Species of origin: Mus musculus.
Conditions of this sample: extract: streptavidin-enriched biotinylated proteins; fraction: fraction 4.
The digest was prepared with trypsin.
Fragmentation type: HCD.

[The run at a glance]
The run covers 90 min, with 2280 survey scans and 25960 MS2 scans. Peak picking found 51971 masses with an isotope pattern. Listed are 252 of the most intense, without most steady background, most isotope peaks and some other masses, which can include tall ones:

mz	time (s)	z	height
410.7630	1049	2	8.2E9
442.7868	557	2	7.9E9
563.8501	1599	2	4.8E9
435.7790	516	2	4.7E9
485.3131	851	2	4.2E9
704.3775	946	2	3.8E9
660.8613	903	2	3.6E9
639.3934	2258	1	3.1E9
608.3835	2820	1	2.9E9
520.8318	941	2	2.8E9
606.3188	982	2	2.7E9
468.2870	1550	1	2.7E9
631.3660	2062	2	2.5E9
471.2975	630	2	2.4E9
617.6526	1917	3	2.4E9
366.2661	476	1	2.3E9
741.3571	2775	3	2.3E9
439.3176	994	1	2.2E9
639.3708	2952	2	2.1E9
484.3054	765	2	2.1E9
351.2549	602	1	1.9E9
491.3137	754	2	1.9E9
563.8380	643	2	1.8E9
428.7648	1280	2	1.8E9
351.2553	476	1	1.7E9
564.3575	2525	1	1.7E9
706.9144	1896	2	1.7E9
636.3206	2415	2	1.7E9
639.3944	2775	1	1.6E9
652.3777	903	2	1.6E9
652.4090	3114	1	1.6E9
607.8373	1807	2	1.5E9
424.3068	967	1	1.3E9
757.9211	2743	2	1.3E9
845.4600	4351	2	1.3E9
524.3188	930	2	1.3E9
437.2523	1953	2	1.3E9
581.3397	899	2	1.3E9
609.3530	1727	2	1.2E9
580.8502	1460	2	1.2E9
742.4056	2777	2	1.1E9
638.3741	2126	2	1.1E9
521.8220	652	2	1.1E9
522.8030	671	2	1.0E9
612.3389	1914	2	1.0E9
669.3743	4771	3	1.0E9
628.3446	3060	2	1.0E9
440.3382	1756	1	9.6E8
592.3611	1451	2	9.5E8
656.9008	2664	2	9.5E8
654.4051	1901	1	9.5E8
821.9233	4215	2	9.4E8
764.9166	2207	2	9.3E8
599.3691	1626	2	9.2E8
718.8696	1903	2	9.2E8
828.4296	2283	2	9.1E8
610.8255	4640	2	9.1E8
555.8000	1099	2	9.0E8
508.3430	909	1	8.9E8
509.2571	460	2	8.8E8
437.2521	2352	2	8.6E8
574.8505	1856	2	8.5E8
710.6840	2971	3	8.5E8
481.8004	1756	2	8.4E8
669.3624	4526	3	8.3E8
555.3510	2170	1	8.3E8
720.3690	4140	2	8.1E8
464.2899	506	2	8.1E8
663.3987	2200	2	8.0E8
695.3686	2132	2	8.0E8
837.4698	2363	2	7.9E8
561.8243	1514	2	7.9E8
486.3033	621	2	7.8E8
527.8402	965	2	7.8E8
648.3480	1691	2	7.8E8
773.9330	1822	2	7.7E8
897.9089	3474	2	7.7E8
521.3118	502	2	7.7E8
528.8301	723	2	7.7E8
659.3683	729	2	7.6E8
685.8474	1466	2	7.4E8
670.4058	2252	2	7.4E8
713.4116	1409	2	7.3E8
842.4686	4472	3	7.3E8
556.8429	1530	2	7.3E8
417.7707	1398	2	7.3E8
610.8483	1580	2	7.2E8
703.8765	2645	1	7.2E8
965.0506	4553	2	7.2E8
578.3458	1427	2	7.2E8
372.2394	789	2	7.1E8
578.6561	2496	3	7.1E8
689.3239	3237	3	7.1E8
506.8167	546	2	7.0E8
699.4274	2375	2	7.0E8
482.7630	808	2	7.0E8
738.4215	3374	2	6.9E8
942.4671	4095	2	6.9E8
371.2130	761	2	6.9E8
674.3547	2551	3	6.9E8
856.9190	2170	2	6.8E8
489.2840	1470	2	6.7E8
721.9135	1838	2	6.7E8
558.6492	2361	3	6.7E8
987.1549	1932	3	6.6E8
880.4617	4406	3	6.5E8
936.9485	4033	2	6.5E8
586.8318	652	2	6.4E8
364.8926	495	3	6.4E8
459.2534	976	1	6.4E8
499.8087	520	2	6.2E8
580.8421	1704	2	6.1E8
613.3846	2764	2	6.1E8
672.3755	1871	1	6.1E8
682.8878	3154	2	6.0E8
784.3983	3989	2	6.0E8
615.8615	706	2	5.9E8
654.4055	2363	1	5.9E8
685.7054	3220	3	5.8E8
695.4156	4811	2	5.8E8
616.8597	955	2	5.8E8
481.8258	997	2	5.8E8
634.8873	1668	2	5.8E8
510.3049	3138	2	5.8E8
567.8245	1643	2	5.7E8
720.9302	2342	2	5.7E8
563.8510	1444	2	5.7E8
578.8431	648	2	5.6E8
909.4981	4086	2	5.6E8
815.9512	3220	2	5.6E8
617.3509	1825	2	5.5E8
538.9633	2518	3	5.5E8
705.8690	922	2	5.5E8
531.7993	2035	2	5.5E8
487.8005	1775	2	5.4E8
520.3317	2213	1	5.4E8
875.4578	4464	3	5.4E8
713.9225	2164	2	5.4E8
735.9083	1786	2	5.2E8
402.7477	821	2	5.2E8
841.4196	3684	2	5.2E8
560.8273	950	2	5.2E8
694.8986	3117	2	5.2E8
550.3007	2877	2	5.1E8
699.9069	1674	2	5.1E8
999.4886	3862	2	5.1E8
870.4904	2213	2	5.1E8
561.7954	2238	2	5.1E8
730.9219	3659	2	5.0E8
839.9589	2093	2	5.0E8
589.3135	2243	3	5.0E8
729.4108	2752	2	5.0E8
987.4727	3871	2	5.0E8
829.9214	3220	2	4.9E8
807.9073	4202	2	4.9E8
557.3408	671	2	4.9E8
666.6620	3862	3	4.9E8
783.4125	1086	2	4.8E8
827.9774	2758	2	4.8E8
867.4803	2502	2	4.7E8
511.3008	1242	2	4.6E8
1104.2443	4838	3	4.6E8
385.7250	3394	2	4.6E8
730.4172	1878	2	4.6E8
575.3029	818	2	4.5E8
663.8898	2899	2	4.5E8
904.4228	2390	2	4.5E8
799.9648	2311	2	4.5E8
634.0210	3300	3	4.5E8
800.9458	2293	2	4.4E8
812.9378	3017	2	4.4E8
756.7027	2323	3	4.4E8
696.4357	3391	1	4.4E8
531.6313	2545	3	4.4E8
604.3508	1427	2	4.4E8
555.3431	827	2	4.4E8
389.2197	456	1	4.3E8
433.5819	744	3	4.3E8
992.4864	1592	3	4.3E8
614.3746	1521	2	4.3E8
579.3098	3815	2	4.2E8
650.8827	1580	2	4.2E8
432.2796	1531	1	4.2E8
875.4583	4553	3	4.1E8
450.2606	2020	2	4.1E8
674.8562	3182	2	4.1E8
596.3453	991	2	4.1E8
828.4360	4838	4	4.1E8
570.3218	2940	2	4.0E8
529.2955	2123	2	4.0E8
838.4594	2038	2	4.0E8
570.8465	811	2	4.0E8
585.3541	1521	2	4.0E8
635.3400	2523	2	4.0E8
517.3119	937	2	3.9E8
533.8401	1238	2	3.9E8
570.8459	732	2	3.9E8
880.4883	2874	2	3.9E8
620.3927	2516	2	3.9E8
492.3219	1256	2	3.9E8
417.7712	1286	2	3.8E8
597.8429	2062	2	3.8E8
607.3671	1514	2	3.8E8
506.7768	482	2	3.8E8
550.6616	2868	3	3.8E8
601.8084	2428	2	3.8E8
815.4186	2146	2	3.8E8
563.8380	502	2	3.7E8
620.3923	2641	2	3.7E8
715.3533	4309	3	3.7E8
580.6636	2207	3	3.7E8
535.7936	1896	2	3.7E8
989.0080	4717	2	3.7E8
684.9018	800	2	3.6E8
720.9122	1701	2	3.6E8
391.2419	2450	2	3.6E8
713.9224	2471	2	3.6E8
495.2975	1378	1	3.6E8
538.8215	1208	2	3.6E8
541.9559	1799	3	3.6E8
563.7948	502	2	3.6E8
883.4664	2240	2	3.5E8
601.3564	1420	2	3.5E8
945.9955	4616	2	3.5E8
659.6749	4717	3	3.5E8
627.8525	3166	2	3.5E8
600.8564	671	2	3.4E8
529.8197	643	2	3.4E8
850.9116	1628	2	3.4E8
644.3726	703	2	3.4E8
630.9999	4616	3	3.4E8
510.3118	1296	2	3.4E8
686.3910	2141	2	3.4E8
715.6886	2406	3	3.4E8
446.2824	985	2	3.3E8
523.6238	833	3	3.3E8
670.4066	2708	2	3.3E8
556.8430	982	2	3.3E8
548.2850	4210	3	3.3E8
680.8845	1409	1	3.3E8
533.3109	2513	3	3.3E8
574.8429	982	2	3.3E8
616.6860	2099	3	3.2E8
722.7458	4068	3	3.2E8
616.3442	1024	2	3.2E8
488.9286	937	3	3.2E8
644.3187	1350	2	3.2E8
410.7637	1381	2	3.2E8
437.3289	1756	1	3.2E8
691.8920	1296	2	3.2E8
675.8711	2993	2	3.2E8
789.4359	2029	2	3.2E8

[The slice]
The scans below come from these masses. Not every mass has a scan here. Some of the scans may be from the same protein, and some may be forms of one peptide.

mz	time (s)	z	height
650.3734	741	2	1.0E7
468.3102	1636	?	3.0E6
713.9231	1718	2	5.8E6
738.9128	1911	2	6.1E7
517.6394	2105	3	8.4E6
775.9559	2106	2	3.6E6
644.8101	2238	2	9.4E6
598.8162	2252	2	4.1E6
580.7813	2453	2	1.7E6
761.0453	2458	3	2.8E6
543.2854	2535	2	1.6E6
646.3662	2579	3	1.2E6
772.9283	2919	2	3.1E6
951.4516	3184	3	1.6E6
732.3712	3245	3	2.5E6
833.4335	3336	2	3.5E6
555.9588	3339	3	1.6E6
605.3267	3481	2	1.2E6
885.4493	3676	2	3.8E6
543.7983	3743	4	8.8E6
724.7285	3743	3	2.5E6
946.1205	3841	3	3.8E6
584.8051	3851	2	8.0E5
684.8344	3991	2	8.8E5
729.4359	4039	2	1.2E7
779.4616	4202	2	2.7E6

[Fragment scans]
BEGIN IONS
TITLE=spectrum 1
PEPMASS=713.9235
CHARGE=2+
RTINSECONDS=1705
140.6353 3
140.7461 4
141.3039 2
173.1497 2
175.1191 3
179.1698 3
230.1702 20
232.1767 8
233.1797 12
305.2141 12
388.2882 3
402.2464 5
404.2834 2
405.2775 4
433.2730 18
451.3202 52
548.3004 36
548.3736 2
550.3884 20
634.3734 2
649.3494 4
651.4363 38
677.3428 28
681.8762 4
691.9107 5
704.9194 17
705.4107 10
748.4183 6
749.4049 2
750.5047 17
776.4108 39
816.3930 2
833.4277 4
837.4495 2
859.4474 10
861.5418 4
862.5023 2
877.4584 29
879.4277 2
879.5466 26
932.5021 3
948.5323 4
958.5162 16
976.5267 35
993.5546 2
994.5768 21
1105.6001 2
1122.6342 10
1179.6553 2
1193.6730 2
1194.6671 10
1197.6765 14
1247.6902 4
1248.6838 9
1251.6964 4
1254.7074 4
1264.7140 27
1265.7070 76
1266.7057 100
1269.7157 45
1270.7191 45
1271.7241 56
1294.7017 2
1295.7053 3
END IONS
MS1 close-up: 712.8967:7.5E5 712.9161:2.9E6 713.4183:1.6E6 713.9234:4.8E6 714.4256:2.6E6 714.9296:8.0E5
First choice: (+304.21)-QDEVTVK(+304.21), probability 0.99
Fragment assignments: cleaved tag = 305.21, a1+ = 405.28, b1+ = 433.27, y1+ = 451.32, b2+ = 548.30, y2+ = 550.39, a3+ = 649.35, y3+ = 651.44, b3+ = 677.34, prec-H2O++ = 704.92, prec-NH3++ = 705.41, a4+ = 748.42, y4+ = 750.50, b4+ = 776.41, b5-H2O+ = 859.45, y5-H2O+ = 861.54, b5+ = 877.46, y5+ = 879.55, a6+ = 948.53, b6-H2O+ = 958.52, b6+ = 976.53, y6+ = 994.58

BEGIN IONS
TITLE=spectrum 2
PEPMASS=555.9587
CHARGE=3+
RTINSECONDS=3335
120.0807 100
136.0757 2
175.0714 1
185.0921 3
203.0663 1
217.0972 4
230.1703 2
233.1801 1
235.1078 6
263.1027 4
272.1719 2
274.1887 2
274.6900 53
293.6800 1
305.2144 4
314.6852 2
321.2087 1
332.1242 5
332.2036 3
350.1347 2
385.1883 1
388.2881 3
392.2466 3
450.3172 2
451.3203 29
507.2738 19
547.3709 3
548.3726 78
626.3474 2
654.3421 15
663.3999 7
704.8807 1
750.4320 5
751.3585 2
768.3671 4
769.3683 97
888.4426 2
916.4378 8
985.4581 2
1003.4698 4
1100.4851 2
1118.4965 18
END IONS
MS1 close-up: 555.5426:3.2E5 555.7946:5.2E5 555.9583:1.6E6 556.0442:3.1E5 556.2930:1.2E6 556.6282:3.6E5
First choice: (+304.21)-SDFDFSDPK(+304.21), probability 0.99
Fragment assignments: imm F = 120.08, internal SD-CO = 175.07, internal SD = 203.07, internal FS-H2O = 217.10, internal FS = 235.11, internal DF = 263.10, y2++ = 274.69, cleaved tag = 305.21, internal DFS-H2O = 332.12, y3++ = 332.20, internal DFS = 350.13, b1+ = 392.25, y1+ = 451.32, b2+ = 507.27, y2+ = 548.37, a3+ = 626.35, b3+ = 654.34, y3+ = 663.40, y4+ = 750.43, b4-H2O+ = 751.36, b4+ = 769.37, a5+ = 888.44, b5+ = 916.44, b6-H2O+ = 985.46, b6+ = 1003.47, b7-H2O+ = 1100.49, b7+ = 1118.50

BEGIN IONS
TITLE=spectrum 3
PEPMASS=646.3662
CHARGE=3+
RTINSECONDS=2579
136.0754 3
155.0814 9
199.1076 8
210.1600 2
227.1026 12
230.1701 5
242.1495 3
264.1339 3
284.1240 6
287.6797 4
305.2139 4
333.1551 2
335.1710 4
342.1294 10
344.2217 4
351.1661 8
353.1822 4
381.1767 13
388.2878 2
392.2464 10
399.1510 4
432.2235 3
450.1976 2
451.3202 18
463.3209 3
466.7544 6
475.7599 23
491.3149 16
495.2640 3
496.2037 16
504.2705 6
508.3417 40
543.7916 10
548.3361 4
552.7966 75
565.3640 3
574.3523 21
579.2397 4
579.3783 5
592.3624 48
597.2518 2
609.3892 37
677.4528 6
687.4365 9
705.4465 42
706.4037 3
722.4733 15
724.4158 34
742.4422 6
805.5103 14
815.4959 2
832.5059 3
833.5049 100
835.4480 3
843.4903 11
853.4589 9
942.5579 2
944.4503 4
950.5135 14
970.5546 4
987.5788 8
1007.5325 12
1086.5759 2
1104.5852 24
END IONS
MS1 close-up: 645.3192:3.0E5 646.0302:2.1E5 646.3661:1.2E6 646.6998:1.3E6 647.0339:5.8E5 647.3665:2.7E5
First choice: (+304.21)-SVTLQPGPEDTGK(+304.21), probability 0.99
Fragment assignments: internal PG = 155.08, internal PE-CO = 199.11, internal PE = 227.10, internal LQ = 242.15, internal GPE = 284.12, cleaved tag = 305.21, internal PED = 342.13, internal PGPE = 381.18, b1+ = 392.25, internal GPED = 399.15, y1+ = 451.32, a2+ = 463.32, y6-H2O++ = 466.75, y6++ = 475.76, b2+ = 491.31, y7-H2O++ = 495.26, internal PGPED = 496.20, y7++ = 504.27, y2+ = 508.34, y8-H2O++ = 543.79, y8++ = 552.80, b3-H2O+ = 574.35, b3+ = 592.36, internal PGPEDT = 597.25, y3+ = 609.39, a4+ = 677.45, b4-H2O+ = 687.44, b4+ = 705.45, y4-H2O+ = 706.40, y4+ = 724.42, a5+ = 805.51, b5-H2O+ = 815.50, b5+ = 833.50, y5-H2O+ = 835.45, y5+ = 853.46, y6+ = 950.51, b7-NH3+ = 970.55, b7+ = 987.58, y7+ = 1007.53, y8-H2O+ = 1086.58, y8+ = 1104.59

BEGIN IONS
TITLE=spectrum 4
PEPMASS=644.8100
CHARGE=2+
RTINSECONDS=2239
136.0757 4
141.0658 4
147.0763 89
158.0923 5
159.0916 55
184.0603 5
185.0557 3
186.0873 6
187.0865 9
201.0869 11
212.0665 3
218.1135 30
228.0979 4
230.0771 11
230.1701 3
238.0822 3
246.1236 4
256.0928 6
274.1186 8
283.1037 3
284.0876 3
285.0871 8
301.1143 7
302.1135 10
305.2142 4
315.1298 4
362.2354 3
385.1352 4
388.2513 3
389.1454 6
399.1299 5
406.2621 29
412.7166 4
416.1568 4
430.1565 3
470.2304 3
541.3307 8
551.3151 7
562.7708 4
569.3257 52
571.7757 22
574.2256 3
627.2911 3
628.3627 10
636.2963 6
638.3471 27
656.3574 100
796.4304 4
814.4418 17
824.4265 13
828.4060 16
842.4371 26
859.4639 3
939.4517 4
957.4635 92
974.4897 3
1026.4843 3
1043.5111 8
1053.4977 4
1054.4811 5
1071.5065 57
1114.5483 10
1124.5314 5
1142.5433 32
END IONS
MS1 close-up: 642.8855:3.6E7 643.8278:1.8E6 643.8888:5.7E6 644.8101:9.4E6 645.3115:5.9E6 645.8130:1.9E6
First choice: (+304.21)-TYSWDNAQ, probability 0.99
Fragment assignments: imm Y = 136.08, y1+ = 147.08, internal NA-CO = 158.09, imm W = 159.09, internal NA = 186.09, y2-NH3+ = 201.09, y2+ = 218.11, internal DN = 230.08, internal SW-CO = 246.12, internal SW = 274.12, internal DNA = 301.11, internal WD = 302.11, cleaved tag = 305.21, y3-NH3+ = 315.13, internal SWD = 389.15, b1+ = 406.26, internal WDN = 416.16, y4-NH3+ = 430.16, a2+ = 541.33, b2-H2O+ = 551.32, b2+ = 569.33, a3+ = 628.36, prec-NH3++ = 636.30, b3-H2O+ = 638.35, b3+ = 656.36, a4+ = 814.44, b4-H2O+ = 824.43, b4+ = 842.44, b5-H2O+ = 939.45, b5+ = 957.46, a6+ = 1043.51, b6-H2O+ = 1053.50, b6-NH3+ = 1054.48, b6+ = 1071.51, a7+ = 1114.55, b7-H2O+ = 1124.53, b7+ = 1142.54

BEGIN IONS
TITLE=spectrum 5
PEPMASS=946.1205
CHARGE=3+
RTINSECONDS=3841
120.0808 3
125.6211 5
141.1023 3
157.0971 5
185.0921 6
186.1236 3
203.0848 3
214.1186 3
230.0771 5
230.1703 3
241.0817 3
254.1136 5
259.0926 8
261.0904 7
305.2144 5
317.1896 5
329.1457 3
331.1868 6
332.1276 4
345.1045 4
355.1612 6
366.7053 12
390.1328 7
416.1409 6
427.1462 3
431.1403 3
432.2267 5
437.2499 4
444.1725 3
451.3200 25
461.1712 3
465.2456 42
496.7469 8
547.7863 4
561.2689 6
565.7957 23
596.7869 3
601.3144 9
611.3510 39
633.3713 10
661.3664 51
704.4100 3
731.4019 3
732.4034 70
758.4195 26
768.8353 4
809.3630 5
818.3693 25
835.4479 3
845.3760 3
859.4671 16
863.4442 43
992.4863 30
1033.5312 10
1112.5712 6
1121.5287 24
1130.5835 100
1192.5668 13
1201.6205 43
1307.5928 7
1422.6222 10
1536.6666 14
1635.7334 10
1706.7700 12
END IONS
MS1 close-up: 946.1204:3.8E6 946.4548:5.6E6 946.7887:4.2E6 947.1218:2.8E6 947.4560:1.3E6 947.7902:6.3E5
First choice: (+304.21)-C(+57.02)PVAMEEADDNVAPSSTFC(+57.02)K(+304.21), probability 0.99
Fragment assignments: imm F = 120.08, internal PS-CO = 157.10, internal PS = 185.09, internal NV-CO = 186.12, internal AM = 203.08, internal NV = 214.12, internal DN = 230.08, internal EE-H2O = 241.08, internal EE = 259.09, internal ME = 261.09, cleaved tag = 305.21, internal DNV = 329.15, internal AME = 332.13, internal DDN = 345.10, internal MEE = 390.13, internal ADDN = 416.14, internal EADD = 431.14, a1+ = 437.25, internal DDNV = 444.17, y1+ = 451.32, internal AMEE = 461.17, b1+ = 465.25, y7++ = 565.80, y8++ = 601.31, y2+ = 611.35, a3+ = 633.37, b3+ = 661.37, a4+ = 704.41, b4+ = 732.40, y3+ = 758.42, a5+ = 835.45, y4+ = 859.47, b5+ = 863.44, b6+ = 992.49, y6+ = 1033.53, y7-H2O+ = 1112.57, b7+ = 1121.53, y7+ = 1130.58, b8+ = 1192.57, y8+ = 1201.62, b9+ = 1307.59, b10+ = 1422.62, b11+ = 1536.67, b12+ = 1635.73, b13+ = 1706.77

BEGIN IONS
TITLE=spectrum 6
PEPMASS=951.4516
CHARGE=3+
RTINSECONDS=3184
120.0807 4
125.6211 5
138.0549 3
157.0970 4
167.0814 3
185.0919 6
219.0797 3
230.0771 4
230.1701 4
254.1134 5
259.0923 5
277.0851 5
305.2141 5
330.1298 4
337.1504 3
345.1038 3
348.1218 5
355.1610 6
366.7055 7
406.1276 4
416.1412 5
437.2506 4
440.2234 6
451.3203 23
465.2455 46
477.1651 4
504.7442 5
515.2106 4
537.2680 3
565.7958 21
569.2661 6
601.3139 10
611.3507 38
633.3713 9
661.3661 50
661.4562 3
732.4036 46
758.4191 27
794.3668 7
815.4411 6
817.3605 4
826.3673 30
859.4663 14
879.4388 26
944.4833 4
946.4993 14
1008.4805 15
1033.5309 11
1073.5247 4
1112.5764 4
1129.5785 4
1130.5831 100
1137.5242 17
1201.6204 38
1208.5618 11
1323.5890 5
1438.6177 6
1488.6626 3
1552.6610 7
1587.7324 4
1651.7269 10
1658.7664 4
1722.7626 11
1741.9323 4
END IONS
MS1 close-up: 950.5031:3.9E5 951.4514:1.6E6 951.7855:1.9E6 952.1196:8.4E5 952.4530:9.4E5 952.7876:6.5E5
Compared with scan 5, the neutral mass is about 15.99 Da heavier. The peaks in common include that scan's y2+, y3+, y4+, y6+, y7+, y7++, y8+ and y8++. Shifted by that mass: that scan's b5+ to 879.44, b6+ to 1008.48, b7+ to 1137.52, b8+ to 1208.56, b9+ to 1323.59.
First choice: (+304.21)-C(+57.02)PVAM(+15.99)EEADDNVAPSSTFC(+57.02)K(+304.21), probability 0.99
Fragment assignments: imm F = 120.08, internal PS-CO = 157.10, internal PS-H2O = 167.08, internal PS = 185.09, internal AM(+15.99) = 219.08, internal DN = 230.08, internal EE = 259.09, internal M(+15.99)E = 277.09, cleaved tag = 305.21, internal EEA = 330.13, internal DDN = 345.10, internal AM(+15.99)E = 348.12, internal M(+15.99)EE = 406.13, internal ADDN = 416.14, a1+ = 437.25, y1+ = 451.32, b1+ = 465.25, internal AM(+15.99)EE = 477.17, y7++ = 565.80, y8++ = 601.31, y2+ = 611.35, a3+ = 633.37, b3+ = 661.37, b4+ = 732.40, y3+ = 758.42, b5-CH4SO+ = 815.44, y4+ = 859.47, b5+ = 879.44, b6-CH4SO+ = 944.48, y5+ = 946.50, b6+ = 1008.48, y6+ = 1033.53, b7-CH4SO+ = 1073.52, y7-H2O+ = 1112.58, y7+ = 1130.58, b7+ = 1137.52, y8+ = 1201.62, b8+ = 1208.56, b9+ = 1323.59, b10+ = 1438.62, b11-CH4SO+ = 1488.66, b11+ = 1552.66, b12-CH4SO+ = 1587.73, b12+ = 1651.73, b13-CH4SO+ = 1658.77, b13+ = 1722.76

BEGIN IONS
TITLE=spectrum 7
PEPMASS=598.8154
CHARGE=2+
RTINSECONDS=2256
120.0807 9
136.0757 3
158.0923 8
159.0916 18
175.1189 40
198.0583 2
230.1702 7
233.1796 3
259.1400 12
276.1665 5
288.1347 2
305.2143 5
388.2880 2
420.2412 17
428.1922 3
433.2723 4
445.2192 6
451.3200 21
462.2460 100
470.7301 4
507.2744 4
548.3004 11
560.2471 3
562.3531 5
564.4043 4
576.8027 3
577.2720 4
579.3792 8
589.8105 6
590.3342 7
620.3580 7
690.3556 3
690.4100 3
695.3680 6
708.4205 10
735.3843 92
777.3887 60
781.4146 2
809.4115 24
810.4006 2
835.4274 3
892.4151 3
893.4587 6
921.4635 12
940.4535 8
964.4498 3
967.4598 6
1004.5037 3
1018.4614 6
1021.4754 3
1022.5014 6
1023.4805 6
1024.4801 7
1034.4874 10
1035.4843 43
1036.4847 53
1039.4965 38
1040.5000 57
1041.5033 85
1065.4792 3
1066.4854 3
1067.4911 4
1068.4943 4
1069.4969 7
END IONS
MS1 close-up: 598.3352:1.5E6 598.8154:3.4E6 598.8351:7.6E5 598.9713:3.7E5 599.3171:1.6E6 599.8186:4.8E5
First choice: (+304.21)-DSLDWTR, probability 0.99
Fragment assignments: y1-NH3+ = 158.09, imm W = 159.09, y1+ = 175.12, y2-NH3+ = 259.14, y2+ = 276.17, internal WT = 288.13, cleaved tag = 305.21, b1+ = 420.24, y3-NH3+ = 445.22, y3+ = 462.25, b2+ = 507.27, y4-NH3+ = 560.25, y4+ = 577.27, prec-H2O++ = 589.81, b3+ = 620.36, y5+ = 690.36, b4+ = 735.38, y6+ = 777.39, b5+ = 921.46, b6-H2O+ = 1004.50, b6+ = 1022.50

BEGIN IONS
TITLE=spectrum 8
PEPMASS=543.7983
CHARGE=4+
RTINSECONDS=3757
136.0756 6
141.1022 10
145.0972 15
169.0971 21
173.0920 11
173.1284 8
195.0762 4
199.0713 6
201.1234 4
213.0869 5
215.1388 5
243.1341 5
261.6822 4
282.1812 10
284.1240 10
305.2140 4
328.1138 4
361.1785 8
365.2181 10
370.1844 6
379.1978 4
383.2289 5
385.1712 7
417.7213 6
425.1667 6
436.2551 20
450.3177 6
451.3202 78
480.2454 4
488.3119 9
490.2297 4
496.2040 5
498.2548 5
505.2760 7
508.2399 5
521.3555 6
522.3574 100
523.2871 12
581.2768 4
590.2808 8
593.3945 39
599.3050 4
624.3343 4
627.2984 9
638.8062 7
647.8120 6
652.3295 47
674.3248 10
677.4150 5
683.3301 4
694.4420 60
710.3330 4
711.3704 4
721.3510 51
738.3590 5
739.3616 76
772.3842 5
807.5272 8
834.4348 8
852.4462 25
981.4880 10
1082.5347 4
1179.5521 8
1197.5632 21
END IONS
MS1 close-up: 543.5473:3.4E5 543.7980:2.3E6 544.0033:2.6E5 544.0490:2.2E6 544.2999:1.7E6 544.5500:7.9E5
First choice: (+304.21)-MSESLETDPAITAAK(+304.21), probability 0.99
Fragment assignments: internal PA-CO = 141.10, internal TA-CO = 145.10, internal PA = 169.10, internal TA = 173.09, internal SL-CO = 173.13, internal SL = 201.12, internal DP = 213.09, internal IT = 215.14, internal LE = 243.13, y2++ = 261.68, internal PAI = 282.18, internal DPA = 284.12, cleaved tag = 305.21, internal PAIT = 383.23, internal TDPA = 385.17, b1+ = 436.26, y1+ = 451.32, y7++ = 488.31, b2-H2O+ = 505.28, y2+ = 522.36, b2+ = 523.29, y3+ = 593.39, a3+ = 624.33, b3+ = 652.33, y4-NH3+ = 677.42, y4+ = 694.44, a4+ = 711.37, b4-H2O+ = 721.35, b4+ = 739.36, y5+ = 807.53, b5-H2O+ = 834.43, b5+ = 852.45, b6+ = 981.49, b7+ = 1082.53, b8-H2O+ = 1179.55, b8+ = 1197.56

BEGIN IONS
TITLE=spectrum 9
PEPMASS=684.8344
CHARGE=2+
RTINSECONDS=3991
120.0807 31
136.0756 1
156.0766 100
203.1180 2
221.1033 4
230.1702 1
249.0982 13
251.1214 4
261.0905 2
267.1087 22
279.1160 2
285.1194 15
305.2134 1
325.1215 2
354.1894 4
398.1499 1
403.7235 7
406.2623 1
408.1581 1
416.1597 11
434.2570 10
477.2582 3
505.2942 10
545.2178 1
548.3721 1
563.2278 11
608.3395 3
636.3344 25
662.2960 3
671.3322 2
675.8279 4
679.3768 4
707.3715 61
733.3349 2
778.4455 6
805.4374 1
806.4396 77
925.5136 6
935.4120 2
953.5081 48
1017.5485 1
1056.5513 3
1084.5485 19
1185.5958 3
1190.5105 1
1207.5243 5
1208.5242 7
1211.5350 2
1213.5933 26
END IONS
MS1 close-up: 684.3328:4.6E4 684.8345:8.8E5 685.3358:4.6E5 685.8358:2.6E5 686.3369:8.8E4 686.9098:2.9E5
First choice: (+304.21)-EAMAVFMEH, probability 0.99
Fragment assignments: imm F = 120.08, y1+ = 156.08, internal FM-CO = 251.12, internal ME = 261.09, y2-H2O+ = 267.11, internal FM = 279.12, y2+ = 285.12, cleaved tag = 305.21, y3-H2O+ = 398.15, a1+ = 406.26, internal FME = 408.16, y3+ = 416.16, b1+ = 434.26, b2+ = 505.29, y4-H2O+ = 545.22, y4+ = 563.23, a3+ = 608.34, b3+ = 636.33, y5+ = 662.30, prec-H2O++ = 675.83, a4+ = 679.38, b4+ = 707.37, y6+ = 733.33, a5+ = 778.45, b5+ = 806.44, a6+ = 925.51, y8+ = 935.41, b6+ = 953.51, a7+ = 1056.55, b7+ = 1084.55, a8+ = 1185.60, b8+ = 1213.59

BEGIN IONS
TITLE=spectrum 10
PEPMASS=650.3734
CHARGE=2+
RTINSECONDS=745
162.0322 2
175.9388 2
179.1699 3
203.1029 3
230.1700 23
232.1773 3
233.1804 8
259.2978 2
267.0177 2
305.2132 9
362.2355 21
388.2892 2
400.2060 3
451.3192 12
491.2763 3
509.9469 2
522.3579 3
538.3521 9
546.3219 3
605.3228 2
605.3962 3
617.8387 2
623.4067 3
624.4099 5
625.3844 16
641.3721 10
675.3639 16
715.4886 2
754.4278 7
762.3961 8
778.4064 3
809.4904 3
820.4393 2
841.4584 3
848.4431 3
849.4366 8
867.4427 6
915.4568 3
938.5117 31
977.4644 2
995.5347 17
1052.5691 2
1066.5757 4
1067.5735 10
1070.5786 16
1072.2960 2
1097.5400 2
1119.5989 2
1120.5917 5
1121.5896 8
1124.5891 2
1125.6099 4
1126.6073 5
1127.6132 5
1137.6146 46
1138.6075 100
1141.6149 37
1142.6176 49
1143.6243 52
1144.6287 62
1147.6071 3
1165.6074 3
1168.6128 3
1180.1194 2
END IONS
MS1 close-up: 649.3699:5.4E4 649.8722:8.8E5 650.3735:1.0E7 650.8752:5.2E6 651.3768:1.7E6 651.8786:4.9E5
First choice: (+304.21)-GPSESSK(+304.21), probability 0.99
Fragment assignments: cleaved tag = 305.21, b1+ = 362.24, y1+ = 451.32, y2+ = 538.35, b3+ = 546.32, y3+ = 625.38, prec-H2O++ = 641.37, b4+ = 675.36, y4+ = 754.43, b5+ = 762.40, y5+ = 841.46, y6+ = 938.51

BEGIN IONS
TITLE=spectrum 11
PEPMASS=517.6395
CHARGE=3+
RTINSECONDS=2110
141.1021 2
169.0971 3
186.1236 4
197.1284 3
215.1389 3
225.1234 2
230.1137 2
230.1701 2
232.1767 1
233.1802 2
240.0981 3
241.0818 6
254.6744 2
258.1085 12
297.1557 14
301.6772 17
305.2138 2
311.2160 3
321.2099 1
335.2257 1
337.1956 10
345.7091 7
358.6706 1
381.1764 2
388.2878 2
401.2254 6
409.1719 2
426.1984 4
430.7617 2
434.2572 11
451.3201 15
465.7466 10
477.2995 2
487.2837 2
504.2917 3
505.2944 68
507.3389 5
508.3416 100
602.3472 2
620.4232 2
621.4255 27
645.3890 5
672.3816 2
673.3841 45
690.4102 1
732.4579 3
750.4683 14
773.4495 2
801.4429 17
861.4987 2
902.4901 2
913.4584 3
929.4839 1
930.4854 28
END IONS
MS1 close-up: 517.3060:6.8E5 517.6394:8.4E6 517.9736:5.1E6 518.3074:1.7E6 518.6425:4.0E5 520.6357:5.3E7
First choice: (+304.21)-EAPAQELGK(+304.21), probability 0.99
Fragment assignments: internal AP-CO = 141.10, internal AP = 169.10, internal QE-CO = 230.11, internal QE-H2O = 240.10, y2++ = 254.67, internal QE = 258.11, internal PAQ = 297.16, cleaved tag = 305.21, y3++ = 311.22, internal PAQE = 426.20, y5-H2O++ = 430.76, b1+ = 434.26, y1+ = 451.32, a2+ = 477.30, b2-H2O+ = 487.28, b2+ = 505.29, y2+ = 508.34, b3+ = 602.35, y3+ = 621.43, a4+ = 645.39, b4+ = 673.38, y4-H2O+ = 732.46, y4+ = 750.47, a5+ = 773.45, b5+ = 801.44, y5-NH3+ = 861.50, a6+ = 902.49, b6-NH3+ = 913.46, b6+ = 930.49

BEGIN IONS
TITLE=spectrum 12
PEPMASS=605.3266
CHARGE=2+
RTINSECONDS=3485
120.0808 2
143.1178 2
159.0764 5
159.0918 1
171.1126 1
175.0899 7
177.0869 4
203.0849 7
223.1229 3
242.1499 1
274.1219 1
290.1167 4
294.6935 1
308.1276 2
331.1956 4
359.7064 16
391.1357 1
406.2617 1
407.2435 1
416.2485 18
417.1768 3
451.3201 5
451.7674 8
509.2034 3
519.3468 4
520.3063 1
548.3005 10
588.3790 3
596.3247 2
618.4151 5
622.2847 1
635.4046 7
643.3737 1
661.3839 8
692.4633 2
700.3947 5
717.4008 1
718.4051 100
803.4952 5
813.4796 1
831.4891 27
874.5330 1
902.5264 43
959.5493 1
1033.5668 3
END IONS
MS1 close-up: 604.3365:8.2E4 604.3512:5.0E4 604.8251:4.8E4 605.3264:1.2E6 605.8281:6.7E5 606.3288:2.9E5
First choice: (+304.21)-GGELGLAMAS, probability 0.99
Fragment assignments: internal LG-CO = 143.12, y2-H2O+ = 159.08, internal LG = 171.11, internal AM-CO = 175.09, y2+ = 177.09, internal AM = 203.08, internal GLA = 242.15, internal AMA = 274.12, y3-H2O+ = 290.12, y3+ = 308.13, a3+ = 520.31, b3+ = 548.30, prec-H2O++ = 596.32, b4-H2O+ = 643.37, b4+ = 661.38, b5-H2O+ = 700.39, b5+ = 718.41, a6+ = 803.50, b6-H2O+ = 813.48, b6+ = 831.49, a7+ = 874.53, b7+ = 902.53, b8+ = 1033.57

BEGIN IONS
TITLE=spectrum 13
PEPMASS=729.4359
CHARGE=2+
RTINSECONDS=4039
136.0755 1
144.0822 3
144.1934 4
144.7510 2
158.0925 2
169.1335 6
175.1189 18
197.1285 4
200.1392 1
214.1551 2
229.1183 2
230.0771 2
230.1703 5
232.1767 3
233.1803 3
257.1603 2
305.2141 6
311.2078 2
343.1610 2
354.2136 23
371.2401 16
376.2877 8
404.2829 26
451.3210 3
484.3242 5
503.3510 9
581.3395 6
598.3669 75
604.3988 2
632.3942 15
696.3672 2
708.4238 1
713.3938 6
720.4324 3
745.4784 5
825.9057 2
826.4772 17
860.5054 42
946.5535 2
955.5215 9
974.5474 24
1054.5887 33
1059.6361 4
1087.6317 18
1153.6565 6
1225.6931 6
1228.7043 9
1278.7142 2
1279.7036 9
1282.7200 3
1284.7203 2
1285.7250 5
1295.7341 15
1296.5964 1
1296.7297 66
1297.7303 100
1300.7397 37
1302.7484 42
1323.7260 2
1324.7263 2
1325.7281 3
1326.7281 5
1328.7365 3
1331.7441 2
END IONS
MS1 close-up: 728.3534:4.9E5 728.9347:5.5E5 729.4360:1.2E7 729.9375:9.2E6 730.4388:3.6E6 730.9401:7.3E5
First choice: (+304.21)-VVELDNIPVR, probability 0.99
Fragment assignments: y1-NH3+ = 158.09, internal PV-CO = 169.13, y1+ = 175.12, internal PV = 197.13, internal VE = 229.12, internal DN = 230.08, y2-NH3+ = 257.16, cleaved tag = 305.21, internal LDN = 343.16, y3-NH3+ = 354.21, y3+ = 371.24, a1+ = 376.29, b1+ = 404.28, y4+ = 484.32, b2+ = 503.35, y5-NH3+ = 581.34, y5+ = 598.37, a3+ = 604.40, b3+ = 632.39, y6-NH3+ = 696.37, y6+ = 713.39, prec-H2O++ = 720.43, b4+ = 745.48, y7+ = 826.48, b5+ = 860.51, a6+ = 946.55, y8+ = 955.52, b6+ = 974.55, y9+ = 1054.59, a7+ = 1059.64, b7+ = 1087.63

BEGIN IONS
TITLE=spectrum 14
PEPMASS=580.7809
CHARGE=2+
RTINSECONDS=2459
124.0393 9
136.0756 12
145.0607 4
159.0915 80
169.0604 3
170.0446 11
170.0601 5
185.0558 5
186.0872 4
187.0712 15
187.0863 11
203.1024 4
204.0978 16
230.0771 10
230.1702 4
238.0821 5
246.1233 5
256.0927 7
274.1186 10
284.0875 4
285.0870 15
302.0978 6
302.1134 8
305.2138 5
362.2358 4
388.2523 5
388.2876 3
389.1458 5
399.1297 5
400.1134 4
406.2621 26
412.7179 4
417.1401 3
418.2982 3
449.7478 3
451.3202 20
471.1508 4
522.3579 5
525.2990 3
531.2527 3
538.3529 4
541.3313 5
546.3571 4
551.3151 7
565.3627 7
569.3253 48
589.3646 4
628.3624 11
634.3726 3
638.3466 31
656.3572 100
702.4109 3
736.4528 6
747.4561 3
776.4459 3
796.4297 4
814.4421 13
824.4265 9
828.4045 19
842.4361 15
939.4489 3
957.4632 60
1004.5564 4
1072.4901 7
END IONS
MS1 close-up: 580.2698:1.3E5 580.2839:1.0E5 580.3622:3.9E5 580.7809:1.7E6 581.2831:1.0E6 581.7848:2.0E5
Against scan 4, the neutral mass is about 128.06 Da lighter. Shared peaks include that scan's b1+, b2+, b3+, b4+ and b5+.
First choice: (+304.21)-TYSWDNA, probability 0.95
Fragment assignments: imm Y = 136.08, imm W = 159.09, y2-H2O+ = 186.09, y2-NH3+ = 187.07, y2+ = 204.10, internal DN = 230.08, internal SW-CO = 246.12, internal SW = 274.12, y3-NH3+ = 302.10, internal WD = 302.11, cleaved tag = 305.21, internal SWD = 389.15, b1+ = 406.26, a2+ = 541.33, b2-H2O+ = 551.32, b2+ = 569.33, a3+ = 628.36, b3-H2O+ = 638.35, b3+ = 656.36, a4+ = 814.44, b4-H2O+ = 824.43, b4+ = 842.44, b5-H2O+ = 939.45, b5+ = 957.46

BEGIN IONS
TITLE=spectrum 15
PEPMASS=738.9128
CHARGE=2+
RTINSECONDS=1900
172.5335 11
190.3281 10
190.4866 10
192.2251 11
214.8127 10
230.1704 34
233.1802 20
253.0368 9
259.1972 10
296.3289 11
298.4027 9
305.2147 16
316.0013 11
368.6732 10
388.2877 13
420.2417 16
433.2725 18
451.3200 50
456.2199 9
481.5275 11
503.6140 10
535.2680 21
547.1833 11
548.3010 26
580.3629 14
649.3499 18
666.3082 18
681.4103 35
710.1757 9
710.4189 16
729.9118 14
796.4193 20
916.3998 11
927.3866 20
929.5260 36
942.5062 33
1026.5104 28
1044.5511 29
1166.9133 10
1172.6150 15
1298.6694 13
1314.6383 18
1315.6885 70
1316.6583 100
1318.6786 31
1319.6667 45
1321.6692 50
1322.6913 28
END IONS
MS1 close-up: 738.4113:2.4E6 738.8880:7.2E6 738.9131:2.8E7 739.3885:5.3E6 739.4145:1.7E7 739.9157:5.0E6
First choice: (+304.21)-QDTFTEK(+304.21), probability 0.99
Fragment assignments: cleaved tag = 305.21, b1+ = 433.27, y1+ = 451.32, b2+ = 548.30, y2+ = 580.36, b3+ = 649.35, y3+ = 681.41, prec-H2O++ = 729.91, b4+ = 796.42, y5+ = 929.53, b6+ = 1026.51, y6+ = 1044.55

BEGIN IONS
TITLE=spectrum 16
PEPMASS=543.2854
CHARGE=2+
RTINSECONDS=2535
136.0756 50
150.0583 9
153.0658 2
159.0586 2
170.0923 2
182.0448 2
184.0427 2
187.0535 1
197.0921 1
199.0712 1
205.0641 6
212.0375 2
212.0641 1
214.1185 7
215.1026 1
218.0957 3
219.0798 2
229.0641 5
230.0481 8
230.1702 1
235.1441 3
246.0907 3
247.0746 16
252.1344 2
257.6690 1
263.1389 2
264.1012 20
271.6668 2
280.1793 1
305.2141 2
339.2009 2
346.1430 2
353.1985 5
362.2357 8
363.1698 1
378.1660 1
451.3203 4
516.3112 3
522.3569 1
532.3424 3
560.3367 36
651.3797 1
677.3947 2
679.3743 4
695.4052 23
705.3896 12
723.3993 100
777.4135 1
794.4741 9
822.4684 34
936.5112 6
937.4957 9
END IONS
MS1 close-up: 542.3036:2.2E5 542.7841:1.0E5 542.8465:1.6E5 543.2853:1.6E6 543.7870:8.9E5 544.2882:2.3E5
First choice: (+304.21)-GPTYVNM, probability 0.98
Fragment assignments: imm Y = 136.08, y1+ = 150.06, internal VN = 214.12, internal YV-CO = 235.14, y2-H2O+ = 246.09, y2-NH3+ = 247.07, internal YV = 263.14, y2+ = 264.10, cleaved tag = 305.21, y3-NH3+ = 346.14, b1+ = 362.24, y3+ = 363.17, a3+ = 532.34, b3+ = 560.34, a4+ = 695.41, b4-H2O+ = 705.39, b4+ = 723.40, a5+ = 794.47, b5+ = 822.47, b6+ = 936.51

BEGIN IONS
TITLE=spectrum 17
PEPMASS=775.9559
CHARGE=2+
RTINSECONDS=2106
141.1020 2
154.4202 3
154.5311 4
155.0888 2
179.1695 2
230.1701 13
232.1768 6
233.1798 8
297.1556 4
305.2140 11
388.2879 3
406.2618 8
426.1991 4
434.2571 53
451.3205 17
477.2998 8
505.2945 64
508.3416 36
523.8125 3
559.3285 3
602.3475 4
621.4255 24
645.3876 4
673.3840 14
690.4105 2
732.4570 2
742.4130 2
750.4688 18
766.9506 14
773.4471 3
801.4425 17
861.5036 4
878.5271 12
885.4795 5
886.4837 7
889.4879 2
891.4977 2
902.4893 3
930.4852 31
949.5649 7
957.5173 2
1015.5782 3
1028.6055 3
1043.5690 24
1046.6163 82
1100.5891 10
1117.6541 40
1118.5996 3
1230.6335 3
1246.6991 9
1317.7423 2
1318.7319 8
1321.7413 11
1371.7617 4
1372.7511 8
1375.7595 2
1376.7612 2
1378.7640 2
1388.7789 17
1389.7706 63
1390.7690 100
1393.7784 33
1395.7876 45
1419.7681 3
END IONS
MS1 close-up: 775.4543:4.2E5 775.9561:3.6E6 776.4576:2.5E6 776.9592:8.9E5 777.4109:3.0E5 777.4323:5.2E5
Same neutral mass as scan 11, in a different charge state and at about the same time. Shared peaks include scan 11's b3+, b4+, b5+, b6+, y1+, y2+, y3+ and y4+.
First choice: (+304.21)-EAPAQELGK(+304.21), probability 0.99
Fragment assignments: internal PAQ = 297.16, cleaved tag = 305.21, a1+ = 406.26, internal PAQE = 426.20, b1+ = 434.26, y1+ = 451.32, a2+ = 477.30, b2+ = 505.29, y2+ = 508.34, y7++ = 523.81, y8++ = 559.33, b3+ = 602.35, y3+ = 621.43, a4+ = 645.39, b4+ = 673.38, y4-H2O+ = 732.46, y4+ = 750.47, prec-H2O++ = 766.95, a5+ = 773.45, b5+ = 801.44, y5-NH3+ = 861.50, y5+ = 878.53, a6+ = 902.49, b6+ = 930.49, y6+ = 949.56, a7+ = 1015.58, y7-H2O+ = 1028.61, b7+ = 1043.57, y7+ = 1046.62, b8+ = 1100.59, y8+ = 1117.65

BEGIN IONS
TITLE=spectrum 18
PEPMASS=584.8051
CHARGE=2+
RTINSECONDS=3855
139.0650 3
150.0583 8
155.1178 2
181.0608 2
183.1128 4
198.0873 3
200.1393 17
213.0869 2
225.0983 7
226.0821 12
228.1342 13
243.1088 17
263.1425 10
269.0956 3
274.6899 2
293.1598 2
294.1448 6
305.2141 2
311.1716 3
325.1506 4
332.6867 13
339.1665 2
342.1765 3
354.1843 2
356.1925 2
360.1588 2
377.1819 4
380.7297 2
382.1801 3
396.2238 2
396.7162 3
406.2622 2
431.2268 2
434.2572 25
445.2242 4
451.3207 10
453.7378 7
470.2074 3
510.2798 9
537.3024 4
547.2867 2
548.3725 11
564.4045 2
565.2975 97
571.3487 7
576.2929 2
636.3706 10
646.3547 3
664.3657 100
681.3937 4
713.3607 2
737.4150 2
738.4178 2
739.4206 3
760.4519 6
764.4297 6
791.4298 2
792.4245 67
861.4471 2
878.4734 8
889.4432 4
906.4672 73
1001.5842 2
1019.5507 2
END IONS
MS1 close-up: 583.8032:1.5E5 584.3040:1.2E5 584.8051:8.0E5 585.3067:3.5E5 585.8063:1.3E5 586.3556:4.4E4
First choice: (+304.21)-EMVQNLM, probability 0.99
Fragment assignments: y1+ = 150.06, internal VQ-CO = 200.14, internal VQ = 228.13, internal QN = 243.11, y2+ = 263.14, cleaved tag = 305.21, internal VQN = 342.18, internal QNL = 356.19, y3-NH3+ = 360.16, y3+ = 377.18, a1+ = 406.26, b1+ = 434.26, a2+ = 537.30, b2-H2O+ = 547.29, b2+ = 565.30, prec-NH3++ = 576.29, a3+ = 636.37, b3-H2O+ = 646.35, b3+ = 664.37, a4+ = 764.43, b4+ = 792.42, a5+ = 878.47, b5-NH3+ = 889.44, b5+ = 906.47, b6+ = 1019.55

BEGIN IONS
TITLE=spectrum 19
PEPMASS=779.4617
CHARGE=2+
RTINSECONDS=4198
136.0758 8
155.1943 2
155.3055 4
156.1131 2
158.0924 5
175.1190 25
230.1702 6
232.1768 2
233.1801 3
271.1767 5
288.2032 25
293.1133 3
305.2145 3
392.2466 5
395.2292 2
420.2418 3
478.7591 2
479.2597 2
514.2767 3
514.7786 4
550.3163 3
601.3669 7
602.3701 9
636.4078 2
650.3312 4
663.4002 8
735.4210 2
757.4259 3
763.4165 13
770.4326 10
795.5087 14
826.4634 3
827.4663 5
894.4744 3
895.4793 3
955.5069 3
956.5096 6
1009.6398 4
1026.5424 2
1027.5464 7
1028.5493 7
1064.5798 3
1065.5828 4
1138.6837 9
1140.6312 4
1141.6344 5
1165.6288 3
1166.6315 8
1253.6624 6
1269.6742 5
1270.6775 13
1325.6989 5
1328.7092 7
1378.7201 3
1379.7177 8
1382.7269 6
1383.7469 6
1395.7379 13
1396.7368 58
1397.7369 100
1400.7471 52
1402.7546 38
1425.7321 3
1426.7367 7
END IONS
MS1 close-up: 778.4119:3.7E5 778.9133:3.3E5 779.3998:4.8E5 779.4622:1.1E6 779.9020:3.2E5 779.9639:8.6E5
First choice: (+304.21)-DETIPPVTILR, probability 0.99
Fragment assignments: y1-NH3+ = 158.09, y1+ = 175.12, y2-NH3+ = 271.18, y2+ = 288.20, cleaved tag = 305.21, a1+ = 392.25, b1+ = 420.24, b3+ = 650.33, a4+ = 735.42, b4+ = 763.42, y7+ = 795.51, y9+ = 1009.64, y10+ = 1138.68

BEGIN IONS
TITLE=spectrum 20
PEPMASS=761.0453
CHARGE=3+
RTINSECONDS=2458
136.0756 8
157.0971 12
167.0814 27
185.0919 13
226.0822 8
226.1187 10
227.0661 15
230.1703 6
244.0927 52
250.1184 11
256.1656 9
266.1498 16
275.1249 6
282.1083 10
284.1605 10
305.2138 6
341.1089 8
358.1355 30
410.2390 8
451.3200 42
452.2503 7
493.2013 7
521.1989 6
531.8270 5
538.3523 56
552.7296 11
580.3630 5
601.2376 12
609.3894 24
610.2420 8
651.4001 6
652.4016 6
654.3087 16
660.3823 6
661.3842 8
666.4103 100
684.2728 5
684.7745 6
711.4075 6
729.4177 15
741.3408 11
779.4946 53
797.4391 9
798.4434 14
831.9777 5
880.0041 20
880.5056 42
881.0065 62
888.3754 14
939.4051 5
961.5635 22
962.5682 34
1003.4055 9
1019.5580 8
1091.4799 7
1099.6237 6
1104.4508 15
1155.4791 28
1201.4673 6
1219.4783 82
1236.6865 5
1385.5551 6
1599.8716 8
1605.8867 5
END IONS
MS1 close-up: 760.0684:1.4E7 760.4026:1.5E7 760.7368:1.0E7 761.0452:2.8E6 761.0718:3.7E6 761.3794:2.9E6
First choice: (+304.21)-M(+15.99)SDSM(+15.99)DTDPSVLGASK(+304.21), probability 0.99
Fragment assignments: internal PS-CO = 157.10, internal PS-H2O = 167.08, internal PS = 185.09, internal PSV-H2O = 266.15, internal PSV = 284.16, cleaved tag = 305.21, y1+ = 451.32, b1+ = 452.25, y8++ = 531.83, y2+ = 538.35, y3+ = 609.39, b3+ = 654.31, y4+ = 666.41, b4+ = 741.34, y5+ = 779.49, b5+ = 888.38, b6-CH4SO+ = 939.41, b6+ = 1003.41, b7+ = 1104.45, b8-CH4SO+ = 1155.48, b8-H2O+ = 1201.47, b8+ = 1219.48, b10-H2O+ = 1385.56

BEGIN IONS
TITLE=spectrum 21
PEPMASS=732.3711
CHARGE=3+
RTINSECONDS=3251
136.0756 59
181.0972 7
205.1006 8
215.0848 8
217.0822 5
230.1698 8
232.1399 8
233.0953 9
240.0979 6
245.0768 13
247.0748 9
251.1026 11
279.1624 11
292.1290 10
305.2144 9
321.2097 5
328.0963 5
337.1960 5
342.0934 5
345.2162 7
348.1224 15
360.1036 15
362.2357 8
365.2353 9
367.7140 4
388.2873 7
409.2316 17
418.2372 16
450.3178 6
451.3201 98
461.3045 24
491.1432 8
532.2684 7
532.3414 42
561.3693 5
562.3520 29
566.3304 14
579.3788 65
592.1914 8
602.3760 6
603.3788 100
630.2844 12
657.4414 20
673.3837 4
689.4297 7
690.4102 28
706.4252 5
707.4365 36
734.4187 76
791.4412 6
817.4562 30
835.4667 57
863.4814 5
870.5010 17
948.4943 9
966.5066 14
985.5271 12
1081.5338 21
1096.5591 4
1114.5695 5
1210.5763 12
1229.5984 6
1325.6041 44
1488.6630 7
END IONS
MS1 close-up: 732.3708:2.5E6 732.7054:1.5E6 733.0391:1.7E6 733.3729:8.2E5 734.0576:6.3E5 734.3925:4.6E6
First choice: (+304.21)-GVAAMTMDEDYQQK(+304.21), probability 0.99
Fragment assignments: imm Y = 136.08, internal MT-CO = 205.10, internal MT-H2O = 215.08, internal DE-CO = 217.08, internal MT = 233.10, internal DE = 245.08, internal MD = 247.07, internal YQ = 292.13, cleaved tag = 305.21, internal DED-H2O = 342.09, internal TMD = 348.12, internal DED = 360.10, b1+ = 362.24, y1+ = 451.32, b2+ = 461.30, internal MDED = 491.14, b3+ = 532.34, y2-H2O+ = 561.37, y2-NH3+ = 562.35, y2+ = 579.38, b4+ = 603.38, y3-H2O+ = 689.43, y3-NH3+ = 690.41, a5+ = 706.43, y3+ = 707.44, b5+ = 734.42, b6-H2O+ = 817.46, b6+ = 835.47, y4+ = 870.50, b7-H2O+ = 948.49, b7+ = 966.51, y5+ = 985.53, b8+ = 1081.53, y6-H2O+ = 1096.56, y6+ = 1114.57, b9+ = 1210.58, y7+ = 1229.60, b10+ = 1325.60, b11+ = 1488.66

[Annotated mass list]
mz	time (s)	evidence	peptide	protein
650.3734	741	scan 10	(+304.21)-GPSESSK(+304.21)	Dtd1
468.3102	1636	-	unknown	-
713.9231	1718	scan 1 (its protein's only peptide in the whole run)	(+304.21)-QDEVTVK(+304.21)	Slc16a7 (rests on one peptide)
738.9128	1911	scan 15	(+304.21)-QDTFTEK(+304.21)	Vps13a
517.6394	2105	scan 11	(+304.21)-EAPAQELGK(+304.21)	Vps13a
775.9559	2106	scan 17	(+304.21)-EAPAQELGK(+304.21)	Vps13a
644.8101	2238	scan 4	(+304.21)-TYSWDNAQ	Rab3c (or a close relative)
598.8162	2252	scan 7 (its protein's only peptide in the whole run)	(+304.21)-DSLDWTR	Jmjd6 (rests on one peptide)
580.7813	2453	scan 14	(+304.21)-TYSWDNA	Rab3c (or a close relative)
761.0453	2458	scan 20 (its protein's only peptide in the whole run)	(+304.21)-M(+15.99)SDSM(+15.99)DTDPSVLGASK(+304.21)	Rab3b (rests on one peptide)
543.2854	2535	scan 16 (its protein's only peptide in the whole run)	(+304.21)-GPTYVNM	Agfg1 (rests on one peptide)
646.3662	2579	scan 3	(+304.21)-SVTLQPGPEDTGK(+304.21)	Arrb1 (or a close relative)
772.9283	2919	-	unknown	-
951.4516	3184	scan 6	(+304.21)-C(+57.02)PVAM(+15.99)EEADDNVAPSSTFC(+57.02)K(+304.21)	Arrb1
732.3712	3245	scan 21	(+304.21)-GVAAMTMDEDYQQK(+304.21)	Vps13a
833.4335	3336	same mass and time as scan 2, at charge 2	(+304.21)-SDFDFSDPK(+304.21)	Vps13a
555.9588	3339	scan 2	(+304.21)-SDFDFSDPK(+304.21)	Vps13a
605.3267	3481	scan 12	(+304.21)-GGELGLAMAS	Acot1 (or a close relative)
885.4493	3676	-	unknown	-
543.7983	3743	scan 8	(+304.21)-MSESLETDPAITAAK(+304.21)	Rab3c
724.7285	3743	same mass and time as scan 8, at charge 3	(+304.21)-MSESLETDPAITAAK(+304.21)	Rab3c
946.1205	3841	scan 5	(+304.21)-C(+57.02)PVAMEEADDNVAPSSTFC(+57.02)K(+304.21)	Arrb1
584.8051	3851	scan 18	(+304.21)-EMVQNLM	G6pdx (or a close relative)
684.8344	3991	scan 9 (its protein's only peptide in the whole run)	(+304.21)-EAMAVFMEH	Gbp6 (or a close relative) (rests on one peptide)
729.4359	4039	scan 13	(+304.21)-VVELDNIPVR	Vps13a
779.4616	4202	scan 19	(+304.21)-DETIPPVTILR	Acot1

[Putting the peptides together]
- Scans 2, 11, 13, 15, 17 and 21: 5 peptides of Intermembrane lipid transfer protein VPS13A (Vps13a, Q5H8C4). These scans cover residues 136-142, 268-276, 1536-1544, 2587-2596 and 2923-2936 of its 3166 residues.
- Scans 3, 5 and 6: 2 peptides of Beta-arrestin-1 (Arrb1, Q8BWG8). These scans cover residues 126-138 and 251-270 of its 418 residues. 1 of the peptides could also come from a close relative.
- Scans 4, 8 and 14: 3 peptides of Ras-related protein Rab-3C (Rab3c, P62823). These scans cover residues 130-137 and 195-209 of its 227 residues. 2 of the peptides could also come from a close relative.
- Scans 12 and 19: 2 peptides of Acyl-coenzyme A thioesterase 1 (Acot1, O55137). These scans cover residues 234-243 and 269-279 of its 419 residues. 1 of the peptides could also come from a close relative.